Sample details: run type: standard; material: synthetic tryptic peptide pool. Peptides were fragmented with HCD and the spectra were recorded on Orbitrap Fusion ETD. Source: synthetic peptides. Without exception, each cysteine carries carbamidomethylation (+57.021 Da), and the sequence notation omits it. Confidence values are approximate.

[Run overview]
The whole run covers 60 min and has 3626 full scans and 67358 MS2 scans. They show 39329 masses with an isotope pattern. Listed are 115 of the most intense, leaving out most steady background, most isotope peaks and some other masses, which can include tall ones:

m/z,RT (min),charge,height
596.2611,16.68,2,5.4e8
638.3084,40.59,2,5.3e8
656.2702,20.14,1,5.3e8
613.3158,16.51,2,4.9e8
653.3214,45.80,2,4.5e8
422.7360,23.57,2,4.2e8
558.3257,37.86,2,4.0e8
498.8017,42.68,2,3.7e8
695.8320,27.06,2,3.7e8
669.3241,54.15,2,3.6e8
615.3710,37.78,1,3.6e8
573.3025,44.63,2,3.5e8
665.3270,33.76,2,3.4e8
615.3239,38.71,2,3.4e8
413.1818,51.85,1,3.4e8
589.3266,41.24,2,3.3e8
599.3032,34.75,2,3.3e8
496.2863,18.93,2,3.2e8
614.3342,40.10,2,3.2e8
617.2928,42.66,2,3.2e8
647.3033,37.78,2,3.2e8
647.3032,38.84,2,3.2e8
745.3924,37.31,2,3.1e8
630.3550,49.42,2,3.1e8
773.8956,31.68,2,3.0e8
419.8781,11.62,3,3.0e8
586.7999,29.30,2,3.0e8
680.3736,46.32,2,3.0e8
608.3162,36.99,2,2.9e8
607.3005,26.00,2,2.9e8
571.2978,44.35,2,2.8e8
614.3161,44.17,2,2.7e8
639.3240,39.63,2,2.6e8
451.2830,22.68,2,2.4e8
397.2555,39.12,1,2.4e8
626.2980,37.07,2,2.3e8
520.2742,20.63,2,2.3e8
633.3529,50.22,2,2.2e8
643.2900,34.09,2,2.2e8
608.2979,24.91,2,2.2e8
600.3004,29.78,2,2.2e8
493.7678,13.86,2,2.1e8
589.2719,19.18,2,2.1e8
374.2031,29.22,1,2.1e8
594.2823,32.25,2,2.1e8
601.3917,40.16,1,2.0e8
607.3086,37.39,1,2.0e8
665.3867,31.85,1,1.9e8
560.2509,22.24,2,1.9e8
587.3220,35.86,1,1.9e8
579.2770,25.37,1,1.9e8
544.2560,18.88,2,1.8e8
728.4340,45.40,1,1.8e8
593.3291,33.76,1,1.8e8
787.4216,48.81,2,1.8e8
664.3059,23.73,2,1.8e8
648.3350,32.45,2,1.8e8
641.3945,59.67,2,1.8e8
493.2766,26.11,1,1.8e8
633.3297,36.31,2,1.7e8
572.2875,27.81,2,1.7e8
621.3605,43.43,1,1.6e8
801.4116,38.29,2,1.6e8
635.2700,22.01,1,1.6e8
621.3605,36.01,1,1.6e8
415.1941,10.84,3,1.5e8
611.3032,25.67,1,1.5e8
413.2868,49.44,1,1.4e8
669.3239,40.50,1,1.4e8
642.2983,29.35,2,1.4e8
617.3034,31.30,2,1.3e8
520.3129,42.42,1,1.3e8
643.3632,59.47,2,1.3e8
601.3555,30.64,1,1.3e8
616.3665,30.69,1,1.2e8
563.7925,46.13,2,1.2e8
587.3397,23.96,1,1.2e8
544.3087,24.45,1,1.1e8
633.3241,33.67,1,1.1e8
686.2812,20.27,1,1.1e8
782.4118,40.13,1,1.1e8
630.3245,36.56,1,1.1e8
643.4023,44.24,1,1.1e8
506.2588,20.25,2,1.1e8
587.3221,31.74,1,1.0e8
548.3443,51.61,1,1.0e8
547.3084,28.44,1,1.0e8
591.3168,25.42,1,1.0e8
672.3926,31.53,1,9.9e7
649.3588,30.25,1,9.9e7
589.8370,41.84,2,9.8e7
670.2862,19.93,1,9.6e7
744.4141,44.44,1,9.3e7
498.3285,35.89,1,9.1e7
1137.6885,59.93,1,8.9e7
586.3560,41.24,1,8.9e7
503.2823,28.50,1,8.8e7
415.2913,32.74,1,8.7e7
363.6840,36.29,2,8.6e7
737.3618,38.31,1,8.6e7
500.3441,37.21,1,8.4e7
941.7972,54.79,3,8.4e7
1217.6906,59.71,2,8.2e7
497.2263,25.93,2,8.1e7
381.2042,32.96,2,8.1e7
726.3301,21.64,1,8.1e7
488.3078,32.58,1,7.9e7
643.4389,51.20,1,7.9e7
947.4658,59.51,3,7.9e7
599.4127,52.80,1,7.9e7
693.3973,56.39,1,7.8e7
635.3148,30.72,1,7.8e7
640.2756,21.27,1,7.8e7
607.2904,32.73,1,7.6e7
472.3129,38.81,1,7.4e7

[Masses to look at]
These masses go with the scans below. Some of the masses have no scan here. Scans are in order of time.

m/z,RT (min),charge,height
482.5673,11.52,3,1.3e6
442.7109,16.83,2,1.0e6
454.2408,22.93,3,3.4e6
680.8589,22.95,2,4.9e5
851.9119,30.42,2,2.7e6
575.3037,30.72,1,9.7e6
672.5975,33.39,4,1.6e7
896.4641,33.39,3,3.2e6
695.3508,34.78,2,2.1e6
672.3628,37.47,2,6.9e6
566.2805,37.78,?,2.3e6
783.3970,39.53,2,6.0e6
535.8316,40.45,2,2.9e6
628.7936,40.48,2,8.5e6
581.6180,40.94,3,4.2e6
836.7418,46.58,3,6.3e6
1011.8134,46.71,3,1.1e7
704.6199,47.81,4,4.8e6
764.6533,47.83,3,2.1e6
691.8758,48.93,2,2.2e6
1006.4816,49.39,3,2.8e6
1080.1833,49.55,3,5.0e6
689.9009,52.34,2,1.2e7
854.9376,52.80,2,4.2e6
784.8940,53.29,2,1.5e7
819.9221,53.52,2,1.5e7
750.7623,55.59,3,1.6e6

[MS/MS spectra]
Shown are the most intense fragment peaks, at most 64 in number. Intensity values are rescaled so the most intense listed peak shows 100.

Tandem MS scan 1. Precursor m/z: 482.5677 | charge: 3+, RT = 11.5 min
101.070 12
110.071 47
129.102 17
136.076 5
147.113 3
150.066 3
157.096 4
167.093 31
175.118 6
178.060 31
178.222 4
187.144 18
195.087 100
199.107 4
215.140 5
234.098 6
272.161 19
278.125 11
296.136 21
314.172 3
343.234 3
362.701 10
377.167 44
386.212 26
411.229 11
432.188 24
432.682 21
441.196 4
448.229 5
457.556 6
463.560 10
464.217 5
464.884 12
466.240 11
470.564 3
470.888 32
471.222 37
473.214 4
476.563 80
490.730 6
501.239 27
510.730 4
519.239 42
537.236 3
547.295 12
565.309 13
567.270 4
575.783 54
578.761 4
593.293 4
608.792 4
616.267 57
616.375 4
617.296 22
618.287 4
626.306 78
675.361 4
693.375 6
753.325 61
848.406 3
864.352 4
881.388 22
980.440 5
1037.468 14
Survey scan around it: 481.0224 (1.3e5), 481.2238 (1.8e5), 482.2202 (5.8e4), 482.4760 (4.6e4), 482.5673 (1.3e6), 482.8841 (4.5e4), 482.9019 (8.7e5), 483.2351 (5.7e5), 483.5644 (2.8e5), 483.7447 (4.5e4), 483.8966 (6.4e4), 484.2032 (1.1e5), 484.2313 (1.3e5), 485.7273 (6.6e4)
Ion assignments: y1 +R = 175.118; y3 +NP = 386.212; y4 +D = 501.239; y5 +D = 616.267; y6 +H = 753.325; y6²⁺ = 377.167; y7 +Q = 881.388; y7²⁺ = 441.196; y8²⁺ +V = 490.730; y9 +G = 1037.468; y9²⁺ = 519.239; y10²⁺ +L = 575.783; y11²⁺ +T = 626.306; y12³⁺ +H = 463.560; b2 +GH = 195.087; b3 +T = 296.136; b5 +LG = 466.240; b6 +V = 565.309; y7-NH3 = 864.352; y7-H2O²⁺ = 432.188; y7-NH3²⁺ = 432.682; y9-NH3²⁺ = 510.730; y10-NH3²⁺ = 567.270; y11-H2O²⁺ = 617.296; b3-H2O = 278.125; b5-H2O = 448.229; b6-H2O = 547.295; b7-H2O = 675.361; b11-H2O²⁺ = 578.761; a2 = 167.093; precursor-H2O³⁺ = 476.563; internal-GV-CO = 129.102; internal-GV = 157.096; internal-TL-CO = 187.144; internal-TL = 215.140; internal-TLG = 272.161; imm Q = 101.070; imm H = 110.071
Peptide call: GHTLGVQHDDNPR (very high)

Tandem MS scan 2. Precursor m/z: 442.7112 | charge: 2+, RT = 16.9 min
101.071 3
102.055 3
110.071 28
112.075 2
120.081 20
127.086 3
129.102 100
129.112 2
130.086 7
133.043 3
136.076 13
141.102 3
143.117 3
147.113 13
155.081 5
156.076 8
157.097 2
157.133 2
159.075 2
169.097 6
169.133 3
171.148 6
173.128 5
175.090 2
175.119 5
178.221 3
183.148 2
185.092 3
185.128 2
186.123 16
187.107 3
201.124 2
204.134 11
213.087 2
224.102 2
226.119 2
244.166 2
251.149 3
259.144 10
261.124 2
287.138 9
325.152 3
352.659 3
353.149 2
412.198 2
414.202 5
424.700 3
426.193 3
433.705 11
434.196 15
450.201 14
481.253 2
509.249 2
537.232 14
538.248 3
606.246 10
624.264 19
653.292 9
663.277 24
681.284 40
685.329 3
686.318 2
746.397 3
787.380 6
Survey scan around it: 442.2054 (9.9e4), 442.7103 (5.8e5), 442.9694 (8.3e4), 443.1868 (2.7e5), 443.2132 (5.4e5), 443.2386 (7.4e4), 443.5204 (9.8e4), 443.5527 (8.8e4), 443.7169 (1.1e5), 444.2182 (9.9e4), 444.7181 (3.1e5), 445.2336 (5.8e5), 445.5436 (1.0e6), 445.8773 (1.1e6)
Ion assignments: y4 = 261.124; y7 +YEA = 624.264; y7-H2O = 606.246; precursor-H2O²⁺ = 433.705; precursor-NH3²⁺ = 434.196; imm E = 102.055; imm F = 120.081; imm Y = 136.076
Peptide call: IFYEAGGAG (moderate)

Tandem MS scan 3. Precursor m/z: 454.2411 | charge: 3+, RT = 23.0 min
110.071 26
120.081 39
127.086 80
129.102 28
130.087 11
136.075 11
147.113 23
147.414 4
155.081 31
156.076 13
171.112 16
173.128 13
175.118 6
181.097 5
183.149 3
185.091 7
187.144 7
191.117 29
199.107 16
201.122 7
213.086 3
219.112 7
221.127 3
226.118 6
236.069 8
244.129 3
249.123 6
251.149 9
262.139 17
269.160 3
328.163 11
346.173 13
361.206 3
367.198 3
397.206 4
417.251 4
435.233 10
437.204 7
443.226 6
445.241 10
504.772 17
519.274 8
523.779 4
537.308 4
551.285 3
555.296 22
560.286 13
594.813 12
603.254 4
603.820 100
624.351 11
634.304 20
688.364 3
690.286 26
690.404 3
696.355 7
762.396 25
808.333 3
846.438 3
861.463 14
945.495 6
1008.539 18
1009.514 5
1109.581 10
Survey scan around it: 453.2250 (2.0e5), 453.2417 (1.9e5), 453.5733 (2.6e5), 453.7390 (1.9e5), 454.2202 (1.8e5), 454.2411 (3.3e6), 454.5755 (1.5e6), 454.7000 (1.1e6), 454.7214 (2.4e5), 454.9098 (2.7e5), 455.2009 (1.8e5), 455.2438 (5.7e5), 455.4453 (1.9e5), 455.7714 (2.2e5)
Ion assignments: y1 +K = 147.113; y2 +D = 262.139; y3 +V = 361.206; y5 +SA = 519.274; y6 +D = 634.304; y7 +K = 762.396; y8 +V = 861.463; y9 +F = 1008.539; y9²⁺ = 504.772; y10 +T = 1109.581; y10²⁺ = 555.296; y11²⁺ +P = 603.820; y12³⁺ +P = 435.233; b2 +GP = 155.081; y1-H2O = 129.102; y1-NH3 = 130.087; y2-H2O = 244.129; y11-H2O²⁺ = 594.813; a2 = 127.086; internal-AV = 171.112; internal-PT-H2O = 181.097; internal-PT = 199.107; internal-TF-CO = 221.127; internal-TF = 249.123; internal-PTF-H2O = 328.163; internal-PTF = 346.173; internal-PPTF = 443.226; internal-PTFV = 445.241; internal-PTFVKD = 688.364; imm F = 120.081
Peptide call: GPPTFVKDSAVDK (very high)

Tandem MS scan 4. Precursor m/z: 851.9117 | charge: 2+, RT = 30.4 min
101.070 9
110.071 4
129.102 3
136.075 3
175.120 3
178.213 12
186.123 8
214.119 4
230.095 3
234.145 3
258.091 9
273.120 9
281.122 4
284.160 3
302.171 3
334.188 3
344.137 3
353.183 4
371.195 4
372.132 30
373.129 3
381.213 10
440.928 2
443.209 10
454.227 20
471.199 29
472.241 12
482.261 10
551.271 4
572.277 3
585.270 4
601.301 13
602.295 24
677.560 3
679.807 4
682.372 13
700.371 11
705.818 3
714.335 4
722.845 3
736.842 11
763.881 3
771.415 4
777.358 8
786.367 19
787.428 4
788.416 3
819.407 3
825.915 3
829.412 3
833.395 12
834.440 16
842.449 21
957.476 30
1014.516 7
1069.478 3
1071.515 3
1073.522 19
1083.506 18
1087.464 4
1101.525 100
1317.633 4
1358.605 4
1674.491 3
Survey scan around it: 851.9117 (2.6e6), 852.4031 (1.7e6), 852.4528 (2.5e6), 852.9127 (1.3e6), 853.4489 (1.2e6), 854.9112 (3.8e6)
Ion assignments: y5 = 602.295; y13 = 1317.633; b3 +GSQ = 273.120; b7 = 700.371; b8 +A = 771.415; b9 +A = 842.449; b10 +D = 957.476; b11 +G = 1014.516; b12 +S = 1101.525; b12²⁺ = 551.271; b14 +PC = 1358.605; b14²⁺ = 679.807; b15²⁺ +N = 736.842; b16²⁺ +V = 786.367; y5-NH3 = 585.270; b7-H2O = 682.372; b12-H2O = 1083.506; b16-H2O²⁺ = 777.358; a12 = 1073.522; internal-NV-CO = 186.123; internal-NV = 214.119; internal-PC-CO = 230.095; internal-PC = 258.091; internal-PCN = 372.132; internal-PCNV = 471.199; imm Q = 101.070; internal-PCN+i = 373.129
Peptide call: GSQLSARAADGSPCNVL (very high)

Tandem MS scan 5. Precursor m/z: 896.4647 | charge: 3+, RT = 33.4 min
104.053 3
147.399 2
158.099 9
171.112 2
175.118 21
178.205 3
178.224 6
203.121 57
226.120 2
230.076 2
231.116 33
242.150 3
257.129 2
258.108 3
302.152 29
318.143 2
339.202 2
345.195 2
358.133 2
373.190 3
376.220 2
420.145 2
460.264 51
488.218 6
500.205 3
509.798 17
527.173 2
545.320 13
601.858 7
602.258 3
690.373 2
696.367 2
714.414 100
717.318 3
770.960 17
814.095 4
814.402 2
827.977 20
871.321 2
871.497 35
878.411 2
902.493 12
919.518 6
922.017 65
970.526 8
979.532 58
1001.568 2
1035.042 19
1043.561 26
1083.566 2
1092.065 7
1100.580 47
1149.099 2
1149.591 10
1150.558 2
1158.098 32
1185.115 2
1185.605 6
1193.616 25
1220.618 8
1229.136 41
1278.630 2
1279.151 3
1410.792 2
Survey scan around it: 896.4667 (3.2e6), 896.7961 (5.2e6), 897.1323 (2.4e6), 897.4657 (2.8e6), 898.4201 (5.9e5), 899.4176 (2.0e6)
Ion assignments: y1 +R = 175.118; y6²⁺ = 376.220; y8 +PA = 919.518; y8²⁺ = 460.264; y9²⁺ +V = 509.798; y10²⁺ +A = 545.320; y11²⁺ +L = 601.858; y13²⁺ +PQ = 714.414; y14²⁺ +L = 770.960; y15²⁺ +N = 827.977; y16²⁺ +S = 871.497; y17²⁺ +T = 922.017; y18²⁺ +D = 979.532; y19²⁺ +Q = 1043.561; y20²⁺ +N = 1100.580; y21²⁺ +D = 1158.098; y22²⁺ +A = 1193.616; y23²⁺ +A = 1229.136; b2 +MV = 231.116; b3 +A = 302.152; b4 +A = 373.190; b5 +D = 488.218; b6 +N = 602.258; y8-NH3 = 902.493; y9-NH3 = 1001.568; y13-NH3 = 1410.792; y18-H2O²⁺ = 970.526; y19-NH3²⁺ = 1035.042; y20-NH3²⁺ = 1092.065; y21-H2O²⁺ = 1149.099; y21-NH3²⁺ = 1149.591; y23-NH3²⁺ = 1220.618; a2 = 203.121; a4 = 345.195; internal-VA = 171.112; internal-PQ = 226.120; internal-DN = 230.076; internal-QL = 242.150; internal-AAD = 258.108; internal-LPQ = 339.202; internal-DNQ = 358.133; imm M = 104.053
Peptide call: MVAADNQDTSNLPQLAVPAPRVSHR (very high)

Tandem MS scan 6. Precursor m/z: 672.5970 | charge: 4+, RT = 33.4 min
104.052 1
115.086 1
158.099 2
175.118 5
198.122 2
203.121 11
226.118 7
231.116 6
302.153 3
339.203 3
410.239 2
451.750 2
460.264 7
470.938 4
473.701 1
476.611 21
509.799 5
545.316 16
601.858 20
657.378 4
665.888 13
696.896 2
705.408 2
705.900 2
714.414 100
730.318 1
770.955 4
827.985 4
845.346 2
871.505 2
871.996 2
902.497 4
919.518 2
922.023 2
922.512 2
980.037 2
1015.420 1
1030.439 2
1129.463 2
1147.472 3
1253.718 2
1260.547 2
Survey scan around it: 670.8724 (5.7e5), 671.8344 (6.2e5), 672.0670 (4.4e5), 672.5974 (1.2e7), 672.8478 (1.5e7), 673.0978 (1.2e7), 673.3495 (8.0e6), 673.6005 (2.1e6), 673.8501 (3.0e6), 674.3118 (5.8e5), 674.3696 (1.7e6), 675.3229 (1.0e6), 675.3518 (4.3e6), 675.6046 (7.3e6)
The same neutral mass as scan 5, in a different charge state and at about the same time. Recurring here: that scan's y8²⁺, y9²⁺, y10²⁺, y11²⁺, y13²⁺, y14²⁺, y15²⁺ and y17²⁺.
Ion assignments: y1 +R = 175.118; y8 = 919.518; y8²⁺ = 460.264; y9²⁺ +V = 509.799; y10²⁺ +A = 545.316; y11²⁺ +L = 601.858; y12²⁺ +Q = 665.888; y13²⁺ +P = 714.414; y13³⁺ = 476.611; y14²⁺ +L = 770.955; y15²⁺ +N = 827.985; y17²⁺ +TS = 922.023; b2 +MV = 231.116; b3 +A = 302.153; b7 = 730.318; b8 +D = 845.346; b11 +TSN = 1147.472; b12 +L = 1260.547; y8-NH3 = 902.497; y8-NH3²⁺ = 451.750; y12-NH3²⁺ = 657.378; y13-H2O²⁺ = 705.408; y13-NH3²⁺ = 705.900; b10-H2O = 1015.420; b11-H2O = 1129.463; a2 = 203.121; internal-PQ-CO = 198.122; internal-PQ = 226.118; internal-LPQ = 339.203; internal-PQLA = 410.239; imm M = 104.052; y17²⁺+i = 922.512
Peptide call: MVAADNQDTSNLPQLAVPAPRVSHR (very high)

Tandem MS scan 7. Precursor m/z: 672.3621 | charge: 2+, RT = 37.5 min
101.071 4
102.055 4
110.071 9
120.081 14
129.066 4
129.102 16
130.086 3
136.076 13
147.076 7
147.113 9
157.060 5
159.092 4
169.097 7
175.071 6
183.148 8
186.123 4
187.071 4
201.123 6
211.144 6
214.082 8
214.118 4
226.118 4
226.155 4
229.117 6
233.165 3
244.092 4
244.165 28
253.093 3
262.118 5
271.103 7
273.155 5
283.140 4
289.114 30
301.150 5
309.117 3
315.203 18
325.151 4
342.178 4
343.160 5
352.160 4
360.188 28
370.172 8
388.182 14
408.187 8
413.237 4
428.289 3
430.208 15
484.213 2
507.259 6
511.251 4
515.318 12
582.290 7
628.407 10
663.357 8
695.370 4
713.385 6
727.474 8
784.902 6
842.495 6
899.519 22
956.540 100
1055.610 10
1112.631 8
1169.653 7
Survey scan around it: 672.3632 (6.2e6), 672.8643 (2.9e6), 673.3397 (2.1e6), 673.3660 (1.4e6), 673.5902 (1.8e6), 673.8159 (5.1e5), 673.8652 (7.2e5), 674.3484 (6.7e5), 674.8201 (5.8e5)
Ion assignments: y1 +K = 147.113; y2 +P = 244.165; y3 +A = 315.203; y4 +L = 428.289; y5 +S = 515.318; y6 +L = 628.407; y7 +V = 727.474; y8 +D = 842.495; y9 +G = 899.519; y10 +G = 956.540; y11 +V = 1055.610; y12 +G = 1112.631; y13 +G = 1169.653; b2 +SS = 175.071; b4 +GG = 289.114; b5 +V = 388.182; y1-H2O = 129.102; y1-NH3 = 130.086; y2-H2O = 226.155; y8-NH3²⁺ = 413.237; b2-H2O = 157.060; b3-H2O = 214.082; b4-H2O = 271.103; b5-H2O = 370.172; b7-H2O = 484.213; a2 = 147.076; a5 = 360.188; precursor-H2O²⁺ = 663.357; internal-AP = 169.097; internal-LS = 201.123; internal-GGV = 214.118; internal-SGGV = 301.150
Peptide call: SSGGVGGDVLSLAPK (very high)

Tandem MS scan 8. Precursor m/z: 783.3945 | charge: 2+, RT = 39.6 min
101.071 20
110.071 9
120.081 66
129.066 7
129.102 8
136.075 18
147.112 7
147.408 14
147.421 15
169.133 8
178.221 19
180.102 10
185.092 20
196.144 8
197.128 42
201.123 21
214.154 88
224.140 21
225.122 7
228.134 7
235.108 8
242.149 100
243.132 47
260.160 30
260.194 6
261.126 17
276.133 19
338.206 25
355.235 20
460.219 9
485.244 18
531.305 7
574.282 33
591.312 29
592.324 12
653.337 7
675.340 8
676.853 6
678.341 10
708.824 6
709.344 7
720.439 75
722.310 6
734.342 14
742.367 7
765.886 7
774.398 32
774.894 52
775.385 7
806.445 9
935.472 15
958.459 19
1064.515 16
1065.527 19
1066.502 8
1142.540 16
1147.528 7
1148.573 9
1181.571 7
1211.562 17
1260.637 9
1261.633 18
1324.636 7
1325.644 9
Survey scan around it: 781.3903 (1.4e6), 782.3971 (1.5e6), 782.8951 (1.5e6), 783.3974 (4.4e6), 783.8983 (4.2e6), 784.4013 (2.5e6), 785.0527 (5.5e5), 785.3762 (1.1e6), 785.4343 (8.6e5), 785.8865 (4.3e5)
Ion assignments: y2 +QL = 260.160; y5 +PSF = 591.312; y6 +S = 678.341; y7 +K = 806.445; y8 +E = 935.472; y9 +E = 1064.515; y10 +M[Oxidation] = 1211.562; y11 +L = 1324.636; b2 +QI = 242.149; b3 +L = 355.235; y2-NH3 = 243.132; y5-NH3 = 574.282; y11-CH4SO = 1260.637; b2-H2O = 224.140; b2-NH3 = 225.122; b3-NH3 = 338.206; b4-NH3 = 485.244; b8-NH3 = 958.459; b10-NH3 = 1142.540; b12-H2O²⁺ = 708.824; b12-NH3²⁺ = 709.344; a1 = 101.071; a2 = 214.154; precursor-H2O²⁺ = 774.398; precursor-NH3²⁺ = 774.894; internal-SP = 185.092; internal-SF = 235.108; internal-LM[Oxidation] = 261.126; internal-FQ = 276.133; internal-PSFQ = 460.219; imm F = 120.081; y5+i = 592.324; precursor-NH3²⁺+i = 775.385; y9+i = 1065.527; y11+i = 1325.644
Peptide call: QILM[Oxidation]EEKSPSFQL (very high)

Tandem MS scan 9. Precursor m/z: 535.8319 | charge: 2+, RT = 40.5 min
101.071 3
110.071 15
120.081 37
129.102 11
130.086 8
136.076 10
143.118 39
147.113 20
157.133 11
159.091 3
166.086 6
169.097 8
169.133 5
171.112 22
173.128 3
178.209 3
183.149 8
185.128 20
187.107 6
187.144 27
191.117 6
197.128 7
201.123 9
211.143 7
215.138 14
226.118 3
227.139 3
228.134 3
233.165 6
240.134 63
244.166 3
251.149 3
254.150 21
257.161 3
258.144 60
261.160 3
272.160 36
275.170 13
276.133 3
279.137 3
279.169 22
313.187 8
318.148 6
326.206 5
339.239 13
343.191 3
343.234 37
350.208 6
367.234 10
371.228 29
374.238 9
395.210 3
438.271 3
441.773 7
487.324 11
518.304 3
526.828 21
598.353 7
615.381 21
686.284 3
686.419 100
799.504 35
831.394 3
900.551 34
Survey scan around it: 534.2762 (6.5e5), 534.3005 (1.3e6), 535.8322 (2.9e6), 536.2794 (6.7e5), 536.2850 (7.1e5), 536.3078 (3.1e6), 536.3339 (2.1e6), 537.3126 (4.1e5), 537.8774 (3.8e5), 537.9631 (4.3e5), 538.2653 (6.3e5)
Ion assignments: y1 +K = 147.113; y2 +Q = 275.170; y3 +V = 374.238; y4 +L = 487.324; y5 +Q = 615.381; y6 +A = 686.419; y7 +L = 799.504; y8 +T = 900.551; b2 +GL = 171.112; b3 +T = 272.160; y1-H2O = 129.102; y1-NH3 = 130.086; y2-H2O = 257.161; y2-NH3 = 258.144; y5-NH3 = 598.353; y8-H2O²⁺ = 441.773; b3-H2O = 254.150; b4-H2O = 367.234; b5-H2O = 438.271; a2 = 143.118; a3 = 244.166; precursor-H2O²⁺ = 526.828; internal-LA-CO = 157.133; internal-LA = 185.128; internal-LT-CO = 187.144; internal-LT-H2O = 197.128; internal-LT = 215.138; internal-VQ = 228.134; internal-LAQ = 313.187; imm Q = 101.071
Peptide call: GLTLAQLVQK (very high)

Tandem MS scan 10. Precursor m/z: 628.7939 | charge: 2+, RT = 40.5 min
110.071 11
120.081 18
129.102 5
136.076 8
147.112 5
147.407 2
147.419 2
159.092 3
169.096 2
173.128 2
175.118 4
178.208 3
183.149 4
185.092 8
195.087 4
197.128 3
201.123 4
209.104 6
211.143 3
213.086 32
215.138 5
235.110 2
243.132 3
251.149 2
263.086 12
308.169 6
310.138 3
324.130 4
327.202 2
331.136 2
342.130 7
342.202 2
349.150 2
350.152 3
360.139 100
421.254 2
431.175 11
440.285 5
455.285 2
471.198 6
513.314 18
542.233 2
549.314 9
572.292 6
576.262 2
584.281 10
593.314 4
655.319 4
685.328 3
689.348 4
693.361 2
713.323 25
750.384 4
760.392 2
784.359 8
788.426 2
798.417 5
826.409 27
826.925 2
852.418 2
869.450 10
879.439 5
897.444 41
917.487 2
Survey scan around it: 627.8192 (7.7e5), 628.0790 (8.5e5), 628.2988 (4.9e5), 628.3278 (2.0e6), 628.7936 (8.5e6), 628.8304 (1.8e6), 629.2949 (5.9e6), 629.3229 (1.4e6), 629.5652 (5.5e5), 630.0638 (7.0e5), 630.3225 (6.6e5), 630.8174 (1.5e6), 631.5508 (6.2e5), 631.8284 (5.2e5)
Ion assignments: y2 +DE = 263.086; y3 +P = 360.139; y4 +A = 431.175; b2 +HA = 209.104; b3 +D = 324.130; b4 +F = 471.198; b5 +L = 584.281; b6 +E = 713.323; b7 +L = 826.409; b8 +A = 897.444; y3-H2O = 342.130; b8-H2O = 879.439; a6 = 685.328; a7 = 798.417; a8 = 869.450; internal-AP = 169.096; internal-PD-CO = 185.092; internal-PD = 213.086; internal-LE-CO = 215.138; internal-LE = 243.132; imm H = 110.071; imm F = 120.081
Peptide call: HADFLELAPDE (very high)

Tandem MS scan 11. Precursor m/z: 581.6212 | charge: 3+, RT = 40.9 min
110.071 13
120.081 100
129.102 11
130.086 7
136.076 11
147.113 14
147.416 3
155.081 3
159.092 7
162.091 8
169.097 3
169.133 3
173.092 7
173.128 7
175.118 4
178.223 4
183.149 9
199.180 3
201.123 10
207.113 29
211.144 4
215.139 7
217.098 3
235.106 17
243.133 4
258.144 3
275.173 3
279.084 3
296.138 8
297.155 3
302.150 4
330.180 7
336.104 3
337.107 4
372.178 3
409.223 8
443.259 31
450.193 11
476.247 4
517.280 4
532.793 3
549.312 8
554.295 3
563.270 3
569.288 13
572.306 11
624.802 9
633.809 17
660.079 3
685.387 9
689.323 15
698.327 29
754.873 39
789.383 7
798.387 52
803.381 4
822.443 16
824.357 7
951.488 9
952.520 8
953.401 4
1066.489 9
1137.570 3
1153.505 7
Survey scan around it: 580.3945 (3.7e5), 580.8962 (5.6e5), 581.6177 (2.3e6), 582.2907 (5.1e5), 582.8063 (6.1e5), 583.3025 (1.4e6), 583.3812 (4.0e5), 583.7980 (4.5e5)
Ion assignments: y1 +K = 147.113; y2 +Q = 275.173; y4 +PA = 443.259; y5 +E = 572.306; y6 +L = 685.387; y7 +H = 822.443; y8 +E = 951.488; y8²⁺ = 476.247; y9 +W = 1137.570; y9²⁺ = 569.288; y10²⁺ +E = 633.809; y11²⁺ +E = 698.327; y12²⁺ +L = 754.873; y13²⁺ +S = 798.387; b2 +FS = 235.106; y1-H2O = 129.102; y1-NH3 = 130.086; y2-NH3 = 258.144; y5-H2O = 554.295; y10-H2O²⁺ = 624.802; y11-H2O²⁺ = 689.323; y13-H2O²⁺ = 789.383; b2-H2O = 217.098; b3-H2O = 330.180; a2 = 207.113; internal-PA = 169.097; internal-SL-CO = 173.128; internal-SL = 201.123; internal-LE-CO = 215.139; internal-LE = 243.133; internal-PAQ = 297.155; internal-LEE = 372.178; imm H = 110.071; imm F = 120.081; imm W = 159.092
Peptide call: FSLEEWEHLEPAQK (high)

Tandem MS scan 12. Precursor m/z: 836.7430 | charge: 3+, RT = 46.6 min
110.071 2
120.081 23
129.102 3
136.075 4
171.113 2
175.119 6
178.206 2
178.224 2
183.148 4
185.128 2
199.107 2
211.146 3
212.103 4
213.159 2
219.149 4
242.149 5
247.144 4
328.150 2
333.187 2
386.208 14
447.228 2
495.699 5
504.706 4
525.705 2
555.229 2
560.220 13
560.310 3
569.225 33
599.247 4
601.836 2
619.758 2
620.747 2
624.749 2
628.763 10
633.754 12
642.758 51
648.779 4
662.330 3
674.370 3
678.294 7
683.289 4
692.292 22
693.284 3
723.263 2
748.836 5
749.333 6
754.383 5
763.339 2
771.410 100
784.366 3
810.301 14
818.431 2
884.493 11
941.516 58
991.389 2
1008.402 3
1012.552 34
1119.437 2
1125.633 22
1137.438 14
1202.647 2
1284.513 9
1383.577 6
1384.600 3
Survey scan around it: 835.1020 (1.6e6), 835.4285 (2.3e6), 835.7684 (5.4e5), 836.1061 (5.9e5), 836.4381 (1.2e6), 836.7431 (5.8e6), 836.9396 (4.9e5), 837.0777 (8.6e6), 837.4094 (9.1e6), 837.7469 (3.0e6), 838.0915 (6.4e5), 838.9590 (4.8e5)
Ion assignments: y1 +R = 175.119; y3 +SA = 333.187; y4 +N = 447.228; y5 +L = 560.310; y7 +PN = 771.410; y7²⁺ = 386.208; y8 +L = 884.493; y9 +G = 941.516; y10 +A = 1012.552; y11 +L = 1125.633; b8 = 810.301; b10 +PT = 1008.402; b10²⁺ = 504.706; b11 +E = 1137.438; b11²⁺ = 569.225; b12 +F = 1284.513; b12²⁺ = 642.758; b13 +V = 1383.577; b13²⁺ = 692.292; b14²⁺ +L = 748.836; y7-NH3 = 754.383; b10-H2O²⁺ = 495.699; b11-H2O = 1119.437; b11-H2O²⁺ = 560.220; b12-H2O²⁺ = 633.754; b13-H2O²⁺ = 683.289; internal-GL = 171.113; internal-LP-CO = 183.148; internal-LA = 185.128; internal-PT = 199.107; internal-LP = 211.146; internal-PN = 212.103; internal-VL = 213.159; internal-FV-CO = 219.149; internal-LAG = 242.149; internal-FV = 247.144; internal-PTE = 328.150; imm H = 110.071; imm F = 120.081; b14²⁺+i = 749.333; b13+i = 1384.600
Peptide call: PDGNHSSDPTEFVLAGLPNLNSAR (very high)

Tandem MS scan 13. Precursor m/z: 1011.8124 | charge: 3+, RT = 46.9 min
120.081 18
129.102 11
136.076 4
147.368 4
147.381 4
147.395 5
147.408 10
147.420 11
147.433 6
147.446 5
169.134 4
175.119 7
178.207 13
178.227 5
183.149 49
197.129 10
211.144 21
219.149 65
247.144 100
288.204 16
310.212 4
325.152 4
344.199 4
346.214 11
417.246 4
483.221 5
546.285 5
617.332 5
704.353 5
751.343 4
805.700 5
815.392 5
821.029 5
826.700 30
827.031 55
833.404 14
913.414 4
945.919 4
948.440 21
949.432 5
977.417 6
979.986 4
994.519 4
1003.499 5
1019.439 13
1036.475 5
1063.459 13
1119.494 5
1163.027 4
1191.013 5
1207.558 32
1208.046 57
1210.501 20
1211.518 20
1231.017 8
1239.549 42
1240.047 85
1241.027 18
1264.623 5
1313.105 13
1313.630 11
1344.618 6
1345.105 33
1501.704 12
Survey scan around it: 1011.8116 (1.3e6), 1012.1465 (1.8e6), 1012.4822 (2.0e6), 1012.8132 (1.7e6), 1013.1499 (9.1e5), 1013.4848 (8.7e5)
Ion assignments: y1 +R = 175.119; y2 +I = 288.204; y3 +E = 417.246; y4 +E = 546.285; y5 +A = 617.332; y6 +S = 704.353; y7 +E = 833.404; y8 +D = 948.440; y9 +D = 1063.459; y10 +F = 1210.501; y12 +YK = 1501.704; y12²⁺ = 751.343; y20²⁺ = 1191.013; y21²⁺ +P = 1239.549; y23²⁺ +PL = 1344.618; b2 +VF = 247.144; b3 +V = 346.214; y7-H2O = 815.392; y21-CH4SO²⁺ = 1207.558; y21-NH3²⁺ = 1231.017; a2 = 219.149; internal-VPL = 310.212; internal-FVP = 344.199; imm F = 120.081; imm Y = 136.076; y8+i = 949.432; y21-CH4SO²⁺+i = 1208.046; y10+i = 1211.518; y21²⁺+i = 1240.047
Peptide call: VFVPLPGSTVM[Oxidation]LCDYKFDDESAEEIR (very high)

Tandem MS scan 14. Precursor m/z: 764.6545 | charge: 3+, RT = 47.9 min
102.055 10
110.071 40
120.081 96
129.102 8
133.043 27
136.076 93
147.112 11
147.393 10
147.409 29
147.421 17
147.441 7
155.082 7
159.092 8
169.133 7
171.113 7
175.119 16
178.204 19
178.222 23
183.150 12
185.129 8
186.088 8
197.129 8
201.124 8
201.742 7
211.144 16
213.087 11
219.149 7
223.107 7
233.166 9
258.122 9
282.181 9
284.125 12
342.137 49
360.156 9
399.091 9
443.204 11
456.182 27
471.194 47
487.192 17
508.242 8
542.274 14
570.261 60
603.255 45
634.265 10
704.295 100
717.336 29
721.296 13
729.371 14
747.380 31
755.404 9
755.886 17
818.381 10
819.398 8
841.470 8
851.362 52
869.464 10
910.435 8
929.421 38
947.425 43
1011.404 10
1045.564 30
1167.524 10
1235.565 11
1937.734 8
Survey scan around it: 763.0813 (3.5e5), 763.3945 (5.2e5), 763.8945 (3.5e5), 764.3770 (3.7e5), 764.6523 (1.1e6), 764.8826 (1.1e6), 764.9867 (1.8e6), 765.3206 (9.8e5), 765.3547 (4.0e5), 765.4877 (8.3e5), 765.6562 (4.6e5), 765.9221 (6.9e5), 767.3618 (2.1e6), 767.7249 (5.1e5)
Ion assignments: y3 +HGE = 342.137; y4 +N = 456.182; y5 +F = 603.255; y6 +T = 704.295; y7 +F = 851.362; y8 +C = 1011.404; b4 = 471.194; b5 +V = 570.261; b6 +F = 717.336; b7 +T = 818.381; b8 +E = 947.425; b10 +YG = 1167.524; b12²⁺ +NC = 721.296; b8-H2O = 929.421; a4 = 443.204; a5 = 542.274; imm E = 102.055; imm H = 110.071; imm F = 120.081; imm C(cam) = 133.043; imm Y = 136.076
Peptide call: DFAHVFTEYGNCFTFNHGE (very high)

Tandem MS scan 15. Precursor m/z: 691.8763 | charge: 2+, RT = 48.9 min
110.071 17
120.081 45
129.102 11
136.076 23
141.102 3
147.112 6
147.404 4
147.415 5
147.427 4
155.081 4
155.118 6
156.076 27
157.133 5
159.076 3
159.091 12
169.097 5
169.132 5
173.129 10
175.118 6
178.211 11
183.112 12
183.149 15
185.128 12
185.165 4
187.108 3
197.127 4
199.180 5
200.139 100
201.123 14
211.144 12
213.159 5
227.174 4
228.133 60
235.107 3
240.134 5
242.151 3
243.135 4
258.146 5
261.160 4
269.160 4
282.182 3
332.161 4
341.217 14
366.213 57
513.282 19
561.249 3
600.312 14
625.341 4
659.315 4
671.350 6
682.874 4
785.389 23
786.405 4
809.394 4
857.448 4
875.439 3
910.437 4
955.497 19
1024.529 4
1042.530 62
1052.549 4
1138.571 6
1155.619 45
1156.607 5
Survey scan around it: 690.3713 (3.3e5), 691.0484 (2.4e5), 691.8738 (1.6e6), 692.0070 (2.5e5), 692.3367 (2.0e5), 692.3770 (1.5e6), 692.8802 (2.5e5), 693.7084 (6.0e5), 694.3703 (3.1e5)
Ion assignments: y1 +H = 156.076; y2 +L = 269.160; y3 +P = 366.213; y4 +F = 513.282; y5 +S = 600.312; y6 +A = 671.350; y7 +N = 785.389; y9 +GL = 955.497; y10 +S = 1042.530; y11 +L = 1155.619; b2 +NI = 228.133; b3 +L = 341.217; a2 = 200.139; precursor-H2O²⁺ = 682.874; internal-AS = 159.076; internal-LS-CO = 173.129; internal-LS-H2O = 183.112; internal-PL-CO = 183.149; internal-IL-CO = 199.180; internal-LS = 201.123; internal-PL = 211.144; internal-IL = 227.174; internal-SF = 235.107; internal-LSG-H2O = 240.134; internal-LSG = 258.146; internal-SFP = 332.161; imm H = 110.071; imm F = 120.081; y7+i = 786.405; y11+i = 1156.607
Peptide call: NILSGLNASFPLH (very high)

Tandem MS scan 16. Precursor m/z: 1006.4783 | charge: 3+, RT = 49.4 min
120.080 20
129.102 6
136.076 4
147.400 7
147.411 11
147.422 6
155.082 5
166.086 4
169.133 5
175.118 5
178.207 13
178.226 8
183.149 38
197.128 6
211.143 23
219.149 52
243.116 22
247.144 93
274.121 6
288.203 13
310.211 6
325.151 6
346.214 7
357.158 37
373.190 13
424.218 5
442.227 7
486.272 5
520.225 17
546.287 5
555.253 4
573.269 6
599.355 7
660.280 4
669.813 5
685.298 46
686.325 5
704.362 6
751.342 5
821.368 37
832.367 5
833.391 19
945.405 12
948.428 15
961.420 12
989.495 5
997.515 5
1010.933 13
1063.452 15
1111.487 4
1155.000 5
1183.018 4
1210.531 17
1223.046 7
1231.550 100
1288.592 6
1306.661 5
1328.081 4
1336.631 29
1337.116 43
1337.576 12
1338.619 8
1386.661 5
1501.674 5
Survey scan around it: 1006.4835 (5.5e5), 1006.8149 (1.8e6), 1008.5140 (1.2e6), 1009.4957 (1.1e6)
Relative to scan 13, this peptide measures about 16.00 Da lighter. The peaks in common include scan 13's y2, y4, y6, y7, y8, y9, y12 and y12²⁺. Shifted by that mass, divided by the ion's charge: that scan's y20²⁺ to 1183.018, y21²⁺ to 1231.550, y23²⁺ to 1336.631.
Ion assignments: y1 +R = 175.118; y2 +I = 288.203; y4 +EE = 546.287; y6 +SA = 704.362; y7 +E = 833.391; y8 +D = 948.428; y9 +D = 1063.452; y10 +F = 1210.531; y11 +K = 1338.619; y11²⁺ = 669.813; y12 +Y = 1501.674; y12²⁺ = 751.342; y15²⁺ +LCD = 945.405; y16²⁺ +M = 1010.933; y20²⁺ = 1183.018; y21²⁺ +P = 1231.550; y23²⁺ +PL = 1336.631; b2 +VF = 247.144; b3 +V = 346.214; y21-NH3²⁺ = 1223.046; y23-NH3²⁺ = 1328.081; a2 = 219.149; internal-PG = 155.082; internal-VP-CO = 169.133; internal-PL-CO = 183.149; internal-VP = 197.128; internal-PL = 211.143; internal-LC = 274.121; internal-VPL = 310.211; internal-PGSTV = 442.227; internal-PGSTVM = 573.269; imm F = 120.080; imm Y = 136.076; y23²⁺+i = 1337.116
Peptide call: VFVPLPGSTVMLCDYKFDDESAEEIR (very high)

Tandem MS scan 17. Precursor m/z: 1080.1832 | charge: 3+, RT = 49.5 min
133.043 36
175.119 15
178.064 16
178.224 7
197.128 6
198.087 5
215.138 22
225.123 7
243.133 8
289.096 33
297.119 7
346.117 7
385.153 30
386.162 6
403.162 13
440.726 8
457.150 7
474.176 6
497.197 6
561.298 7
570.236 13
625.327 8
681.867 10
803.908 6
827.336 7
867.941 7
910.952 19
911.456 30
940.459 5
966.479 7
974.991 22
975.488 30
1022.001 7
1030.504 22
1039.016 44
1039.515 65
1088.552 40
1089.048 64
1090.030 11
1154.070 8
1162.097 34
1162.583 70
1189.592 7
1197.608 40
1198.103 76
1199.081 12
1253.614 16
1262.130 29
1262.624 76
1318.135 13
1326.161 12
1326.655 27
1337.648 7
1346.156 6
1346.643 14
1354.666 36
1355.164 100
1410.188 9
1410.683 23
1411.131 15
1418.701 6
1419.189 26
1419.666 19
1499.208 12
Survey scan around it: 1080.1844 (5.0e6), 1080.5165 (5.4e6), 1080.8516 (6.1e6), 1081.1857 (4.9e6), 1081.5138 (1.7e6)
Ion assignments: y1 +R = 175.119; y6²⁺ = 440.726; y8²⁺ +QI = 561.298; y9²⁺ +Q = 625.327; y10²⁺ +L = 681.867; y14²⁺ = 910.952; y15²⁺ +Q = 974.991; y16²⁺ +Q = 1039.016; y17²⁺ +V = 1088.552; y18²⁺ +F = 1162.097; y19²⁺ +A = 1197.608; y20²⁺ +E = 1262.130; y21²⁺ +Q = 1326.161; y22²⁺ +G = 1354.666; y23²⁺ +Q = 1418.701; b2 +EL = 243.133; b3 +C = 403.162; y15-NH3²⁺ = 966.479; y16-NH3²⁺ = 1030.504; y20-NH3²⁺ = 1253.614; y22-NH3²⁺ = 1346.156; y23-NH3²⁺ = 1410.188; b2-H2O = 225.123; b3-H2O = 385.153; b5-H2O = 570.236; b7-H2O = 827.336; a2 = 215.138; internal-CQG = 346.117; internal-GQEA = 386.162; internal-CQGQ = 474.176; imm C(cam) = 133.043; y14²⁺+i = 911.456; y15²⁺+i = 975.488; y16²⁺+i = 1039.515; y17²⁺+i = 1089.048; y18²⁺+i = 1162.583; y19²⁺+i = 1198.103; y20²⁺+i = 1262.624; y21²⁺+i = 1326.655; y22-NH3²⁺+i = 1346.643; y22²⁺+i = 1355.164; y23-NH3²⁺+i = 1410.683
Peptide call: ELCQGQEAFVQQSQNELQQIRLCFER (very high)

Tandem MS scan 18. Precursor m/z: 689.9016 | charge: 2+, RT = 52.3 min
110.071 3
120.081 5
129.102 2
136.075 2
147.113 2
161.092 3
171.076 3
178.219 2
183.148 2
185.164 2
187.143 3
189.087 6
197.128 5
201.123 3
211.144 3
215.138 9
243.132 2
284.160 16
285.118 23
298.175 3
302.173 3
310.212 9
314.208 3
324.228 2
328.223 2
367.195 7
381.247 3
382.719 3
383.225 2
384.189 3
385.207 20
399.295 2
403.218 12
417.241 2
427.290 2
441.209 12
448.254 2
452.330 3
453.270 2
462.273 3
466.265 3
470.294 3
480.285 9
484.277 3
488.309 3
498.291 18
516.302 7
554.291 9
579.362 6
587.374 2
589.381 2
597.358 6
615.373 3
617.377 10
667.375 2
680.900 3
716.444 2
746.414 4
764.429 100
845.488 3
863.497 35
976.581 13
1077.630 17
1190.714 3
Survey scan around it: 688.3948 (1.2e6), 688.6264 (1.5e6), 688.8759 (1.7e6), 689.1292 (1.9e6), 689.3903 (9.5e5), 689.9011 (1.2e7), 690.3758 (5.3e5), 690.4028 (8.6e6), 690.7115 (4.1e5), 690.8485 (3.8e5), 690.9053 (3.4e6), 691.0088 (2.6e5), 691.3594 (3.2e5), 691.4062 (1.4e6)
Ion assignments: y2 +HE = 285.118; y3 +V = 384.189; y4 +G = 441.209; y5 +L = 554.291; y6 +L = 667.375; y7 +P = 764.429; y7²⁺ = 382.719; y8 +V = 863.497; y9 +L = 976.581; y10 +T = 1077.630; y11 +L = 1190.714; b2 +ST = 189.087; b3 +L = 302.173; b4 +T = 403.218; b5 +L = 516.302; b6 +V = 615.373; y7-H2O = 746.414; y8-H2O = 845.488; b2-H2O = 171.076; b3-H2O = 284.160; b4-H2O = 385.207; b5-H2O = 498.291; b6-H2O = 597.358; a2 = 161.092; a5 = 488.309; a6 = 587.374; precursor-H2O²⁺ = 680.900; internal-PL-CO = 183.148; internal-TL-CO = 187.143; internal-VP = 197.128; internal-PL = 211.144; internal-TL = 215.138; internal-LVP = 310.212; internal-TLV = 314.208; internal-PLL = 324.228; internal-LTL = 328.223; internal-PLLG = 381.247; internal-LTLV = 427.290; internal-PLLGVH = 617.377; imm H = 110.071; y7²⁺+i = 383.225
Peptide call: STLTLVPLLGVHE (very high)

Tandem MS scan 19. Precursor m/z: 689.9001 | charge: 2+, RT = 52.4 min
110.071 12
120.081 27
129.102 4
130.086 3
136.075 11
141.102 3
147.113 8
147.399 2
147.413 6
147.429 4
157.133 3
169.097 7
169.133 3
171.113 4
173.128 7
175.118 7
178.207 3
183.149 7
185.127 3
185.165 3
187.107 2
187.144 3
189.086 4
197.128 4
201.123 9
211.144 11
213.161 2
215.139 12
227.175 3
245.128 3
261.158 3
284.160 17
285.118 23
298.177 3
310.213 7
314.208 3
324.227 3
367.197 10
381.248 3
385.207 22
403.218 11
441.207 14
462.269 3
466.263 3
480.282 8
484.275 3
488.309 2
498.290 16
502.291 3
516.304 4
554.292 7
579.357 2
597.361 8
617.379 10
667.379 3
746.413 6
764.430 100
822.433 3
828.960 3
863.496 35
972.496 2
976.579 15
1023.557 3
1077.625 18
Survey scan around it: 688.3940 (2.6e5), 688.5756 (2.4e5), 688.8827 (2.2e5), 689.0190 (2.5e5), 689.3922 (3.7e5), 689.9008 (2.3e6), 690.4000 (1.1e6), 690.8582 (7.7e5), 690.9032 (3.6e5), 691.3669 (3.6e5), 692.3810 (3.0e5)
Same precursor as scan 18 and at about the same time. Recurring here: that scan's y2, y4, y5, y6, y7, y8, y9 and y10.
Ion assignments: y2 +HE = 285.118; y4 +GV = 441.207; y5 +L = 554.292; y6 +L = 667.379; y7 +P = 764.430; y8 +V = 863.496; y9 +L = 976.579; y10 +T = 1077.625; b2 +ST = 189.086; b4 +LT = 403.218; b5 +L = 516.304; y7-H2O = 746.413; b3-H2O = 284.160; b4-H2O = 385.207; b5-H2O = 498.290; b6-H2O = 597.361; a5 = 488.309; internal-VP-CO = 169.133; internal-LG = 171.113; internal-PL-CO = 183.149; internal-LV-CO = 185.165; internal-TL-CO = 187.144; internal-VP = 197.128; internal-PL = 211.144; internal-LV = 213.161; internal-TL = 215.139; internal-LL = 227.175; internal-LVP = 310.213; internal-TLV = 314.208; internal-PLL = 324.227; internal-PLLG = 381.248; internal-PLLGVH = 617.379; imm H = 110.071
Peptide call: STLTLVPLLGVHE (very high)

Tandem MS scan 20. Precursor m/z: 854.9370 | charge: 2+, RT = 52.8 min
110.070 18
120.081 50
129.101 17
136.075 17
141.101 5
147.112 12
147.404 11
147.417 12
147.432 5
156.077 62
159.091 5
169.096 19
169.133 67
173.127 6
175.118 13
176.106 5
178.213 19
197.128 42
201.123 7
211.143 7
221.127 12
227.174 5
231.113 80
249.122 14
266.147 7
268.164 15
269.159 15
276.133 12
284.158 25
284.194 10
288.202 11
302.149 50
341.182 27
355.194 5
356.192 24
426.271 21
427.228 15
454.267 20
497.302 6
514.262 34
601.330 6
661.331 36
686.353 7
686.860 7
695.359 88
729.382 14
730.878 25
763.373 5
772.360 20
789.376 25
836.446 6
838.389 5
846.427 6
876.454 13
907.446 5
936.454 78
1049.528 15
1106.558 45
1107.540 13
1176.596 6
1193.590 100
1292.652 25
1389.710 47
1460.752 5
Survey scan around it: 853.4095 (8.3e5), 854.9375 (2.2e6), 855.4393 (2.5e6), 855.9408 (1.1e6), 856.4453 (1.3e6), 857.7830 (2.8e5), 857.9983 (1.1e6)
Ion assignments: y1 +H = 156.077; y2 +L = 269.159; y3 +S = 356.192; y4 +A = 427.228; y5 +S = 514.262; y6 +F = 661.331; y8 +FQ = 936.454; y9 +I = 1049.528; y10 +G = 1106.558; y11 +S = 1193.590; y12 +V = 1292.652; y13 +P = 1389.710; y13²⁺ = 695.359; y14 +A = 1460.752; y14²⁺ = 730.878; b2 +FT = 249.122; y7-NH3 = 772.360; y13-H2O²⁺ = 686.353; b2-H2O = 231.113; b3-H2O = 302.149; a2 = 221.127; precursor-NH3²⁺ = 846.427; internal-AP-CO = 141.101; internal-AP = 169.096; internal-PV-CO = 169.133; internal-SL-CO = 173.127; internal-PV = 197.128; internal-SL = 201.123; internal-PVS-H2O = 266.147; internal-APV = 268.164; internal-FQ = 276.133; internal-PVS = 284.158; internal-PVSG = 341.182; internal-APVS = 355.194; internal-PVSGI = 454.267; internal-PVSGIF = 601.330; imm H = 110.070; imm F = 120.081; y13-H2O²⁺+i = 686.860
Peptide call: FTAPVSGIFQFSASLH (very high)

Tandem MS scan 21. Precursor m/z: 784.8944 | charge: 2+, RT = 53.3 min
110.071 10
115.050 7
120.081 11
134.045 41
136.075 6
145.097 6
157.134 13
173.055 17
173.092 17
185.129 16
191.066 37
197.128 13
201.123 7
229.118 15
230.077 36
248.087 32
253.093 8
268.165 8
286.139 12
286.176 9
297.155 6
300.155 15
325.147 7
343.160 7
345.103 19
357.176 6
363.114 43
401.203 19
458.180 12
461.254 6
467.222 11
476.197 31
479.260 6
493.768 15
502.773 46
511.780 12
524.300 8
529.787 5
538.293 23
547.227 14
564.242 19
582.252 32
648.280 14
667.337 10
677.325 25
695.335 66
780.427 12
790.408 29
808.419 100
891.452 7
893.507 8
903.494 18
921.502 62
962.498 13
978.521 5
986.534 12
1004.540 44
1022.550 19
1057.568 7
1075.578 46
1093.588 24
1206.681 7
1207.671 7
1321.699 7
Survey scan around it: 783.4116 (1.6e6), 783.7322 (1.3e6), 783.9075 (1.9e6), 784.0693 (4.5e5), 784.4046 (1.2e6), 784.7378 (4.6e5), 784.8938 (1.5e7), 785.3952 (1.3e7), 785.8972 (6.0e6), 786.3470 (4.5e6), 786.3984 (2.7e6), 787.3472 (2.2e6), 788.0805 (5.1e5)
Ion assignments: y1 +D = 134.045; y2 +G = 191.066; y3 +G = 248.087; y4 +D = 363.114; y5 +L = 476.197; y7 +TA = 648.280; b4 = 467.222; b5 +D = 582.252; b6 +L = 695.335; b7 +L = 808.419; b8 +L = 921.502; b8²⁺ = 461.254; b9 +T = 1022.550; b9²⁺ = 511.780; b10 +A = 1093.588; b11 +L = 1206.681; b12 +D = 1321.699; y2-H2O = 173.055; y3-H2O = 230.077; y4-H2O = 345.103; b5-H2O = 564.242; b6-H2O = 677.325; b7-H2O = 790.408; b8-H2O = 903.494; b9-H2O = 1004.540; b9-H2O²⁺ = 502.773; b10-H2O = 1075.578; b10-H2O²⁺ = 538.293; a6 = 667.337; a7 = 780.427; a8 = 893.507; internal-GG = 115.050; internal-TA-CO = 145.097; internal-AL-CO = 157.134; internal-TA = 173.092; internal-AL = 185.129; internal-TV = 201.123; internal-DL = 229.118; internal-HD = 253.093; internal-LTA-H2O = 268.165; internal-LDG = 286.139; internal-LTA = 286.176; internal-ALD = 300.155; internal-LDGG = 343.160; internal-ALDG = 357.176; internal-TALD = 401.203; internal-HDLL = 479.260; imm H = 110.071; b11+i = 1207.671
Peptide call: ETVHDLLLTALDGGD (very high)

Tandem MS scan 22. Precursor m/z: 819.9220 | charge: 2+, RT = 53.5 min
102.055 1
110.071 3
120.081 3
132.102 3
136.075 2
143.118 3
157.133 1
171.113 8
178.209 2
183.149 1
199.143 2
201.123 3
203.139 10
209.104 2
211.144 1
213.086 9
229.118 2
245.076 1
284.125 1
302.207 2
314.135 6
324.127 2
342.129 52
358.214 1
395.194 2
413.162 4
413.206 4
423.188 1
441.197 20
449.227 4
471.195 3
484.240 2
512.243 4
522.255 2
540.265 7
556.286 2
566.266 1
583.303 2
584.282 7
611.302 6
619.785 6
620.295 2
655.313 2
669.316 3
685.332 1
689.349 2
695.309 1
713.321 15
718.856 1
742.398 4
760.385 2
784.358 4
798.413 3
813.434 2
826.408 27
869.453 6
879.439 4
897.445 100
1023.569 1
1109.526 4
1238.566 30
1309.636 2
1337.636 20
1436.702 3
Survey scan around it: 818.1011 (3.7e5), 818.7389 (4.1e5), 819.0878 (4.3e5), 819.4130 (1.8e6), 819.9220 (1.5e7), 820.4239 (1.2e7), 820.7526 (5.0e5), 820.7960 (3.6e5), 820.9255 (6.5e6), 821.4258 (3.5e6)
Relative to scan 10, the neutral mass is about 382.26 Da heavier. Shared peaks include that scan's b2, b3, b4, b5, b6, b7 and b8. Shifted by that mass: that scan's y3 to 742.398 (y7 here), y4 to 813.434 (y8 here).
Ion assignments: y1 +L = 132.102; y2 +A = 203.139; y3 +V = 302.207; y7 = 742.398; y8 +A = 813.434; b2 +HA = 209.104; b3 +D = 324.127; b4 +F = 471.195; b5 +L = 584.282; b6 +E = 713.321; b7 +L = 826.408; b8 +A = 897.445; b8²⁺ = 449.227; b10 +PD = 1109.526; b11 +E = 1238.566; b11²⁺ = 619.785; b12 +V = 1337.636; b12²⁺ = 669.316; b13 +V = 1436.702; b13²⁺ = 718.856; b5-H2O = 566.266; b6-H2O = 695.309; b8-H2O = 879.439; a5 = 556.286; a6 = 685.332; a7 = 798.413; a8 = 869.453; a12 = 1309.636; internal-VA-CO = 143.118; internal-VA = 171.113; internal-VV = 199.143; internal-EV-CO = 201.123; internal-PD = 213.086; internal-EV = 229.118; internal-DE = 245.076; internal-APD = 284.125; internal-PDE = 342.129; internal-APDE = 413.162; internal-PDEV = 441.197; internal-PDEVV = 540.265; internal-PDEVVA = 611.302; imm E = 102.055; imm H = 110.071; imm F = 120.081; b11²⁺+i = 620.295
Peptide call: HADFLELAPDEVVAL (very high)

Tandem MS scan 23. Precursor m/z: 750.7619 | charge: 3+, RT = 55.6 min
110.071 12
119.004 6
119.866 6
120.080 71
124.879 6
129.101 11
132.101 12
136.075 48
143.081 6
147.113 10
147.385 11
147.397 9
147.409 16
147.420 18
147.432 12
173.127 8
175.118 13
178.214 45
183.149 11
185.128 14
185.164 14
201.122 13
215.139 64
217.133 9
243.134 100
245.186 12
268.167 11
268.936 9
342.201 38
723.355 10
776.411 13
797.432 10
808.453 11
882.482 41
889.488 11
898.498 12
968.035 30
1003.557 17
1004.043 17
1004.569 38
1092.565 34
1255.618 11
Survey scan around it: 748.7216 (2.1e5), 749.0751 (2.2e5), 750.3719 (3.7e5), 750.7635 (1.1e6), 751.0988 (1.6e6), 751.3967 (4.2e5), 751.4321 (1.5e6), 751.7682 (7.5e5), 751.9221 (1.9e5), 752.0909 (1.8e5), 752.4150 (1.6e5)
Ion assignments: y1 +L = 132.101; y2 +L = 245.186; y7 = 808.453; y14²⁺ = 797.432; y16²⁺ +TT = 898.498; y18²⁺ +VL = 1004.569; b2 +IE = 243.134; b3 +V = 342.201; b17²⁺ = 968.035; b18²⁺ +A = 1003.557; y16-H2O²⁺ = 889.488; a2 = 215.139; internal-AL = 185.128; imm H = 110.071; b18²⁺+i = 1004.043
Peptide call: IEVLTTTDSQKLLHQLNALL (high)

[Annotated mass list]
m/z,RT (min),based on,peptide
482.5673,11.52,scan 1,GHTLGVQHDDNPR
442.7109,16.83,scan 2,IFYEAGGAG (uncertain)
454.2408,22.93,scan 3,GPPTFVKDSAVDK
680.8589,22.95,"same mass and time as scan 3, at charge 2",GPPTFVKDSAVDK
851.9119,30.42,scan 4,GSQLSARAADGSPCNVL
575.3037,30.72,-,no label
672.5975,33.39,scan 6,MVAADNQDTSNLPQLAVPAPRVSHR
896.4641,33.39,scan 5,MVAADNQDTSNLPQLAVPAPRVSHR
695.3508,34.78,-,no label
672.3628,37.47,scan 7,SSGGVGGDVLSLAPK
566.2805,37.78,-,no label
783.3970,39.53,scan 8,QILM[Oxidation]EEKSPSFQL
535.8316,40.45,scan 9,GLTLAQLVQK
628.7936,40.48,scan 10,HADFLELAPDE
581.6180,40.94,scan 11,FSLEEWEHLEPAQK
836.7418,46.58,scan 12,PDGNHSSDPTEFVLAGLPNLNSAR
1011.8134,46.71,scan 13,VFVPLPGSTVM[Oxidation]LCDYKFDDESAEEIR
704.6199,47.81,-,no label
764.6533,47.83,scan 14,DFAHVFTEYGNCFTFNHGE
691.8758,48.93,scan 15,NILSGLNASFPLH
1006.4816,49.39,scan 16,VFVPLPGSTVMLCDYKFDDESAEEIR
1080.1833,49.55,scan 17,ELCQGQEAFVQQSQNELQQIRLCFER
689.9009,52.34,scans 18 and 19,STLTLVPLLGVHE
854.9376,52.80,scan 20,FTAPVSGIFQFSASLH
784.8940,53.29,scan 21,ETVHDLLLTALDGGD
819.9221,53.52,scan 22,HADFLELAPDEVVAL
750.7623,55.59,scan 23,IEVLTTTDSQKLLHQLNALL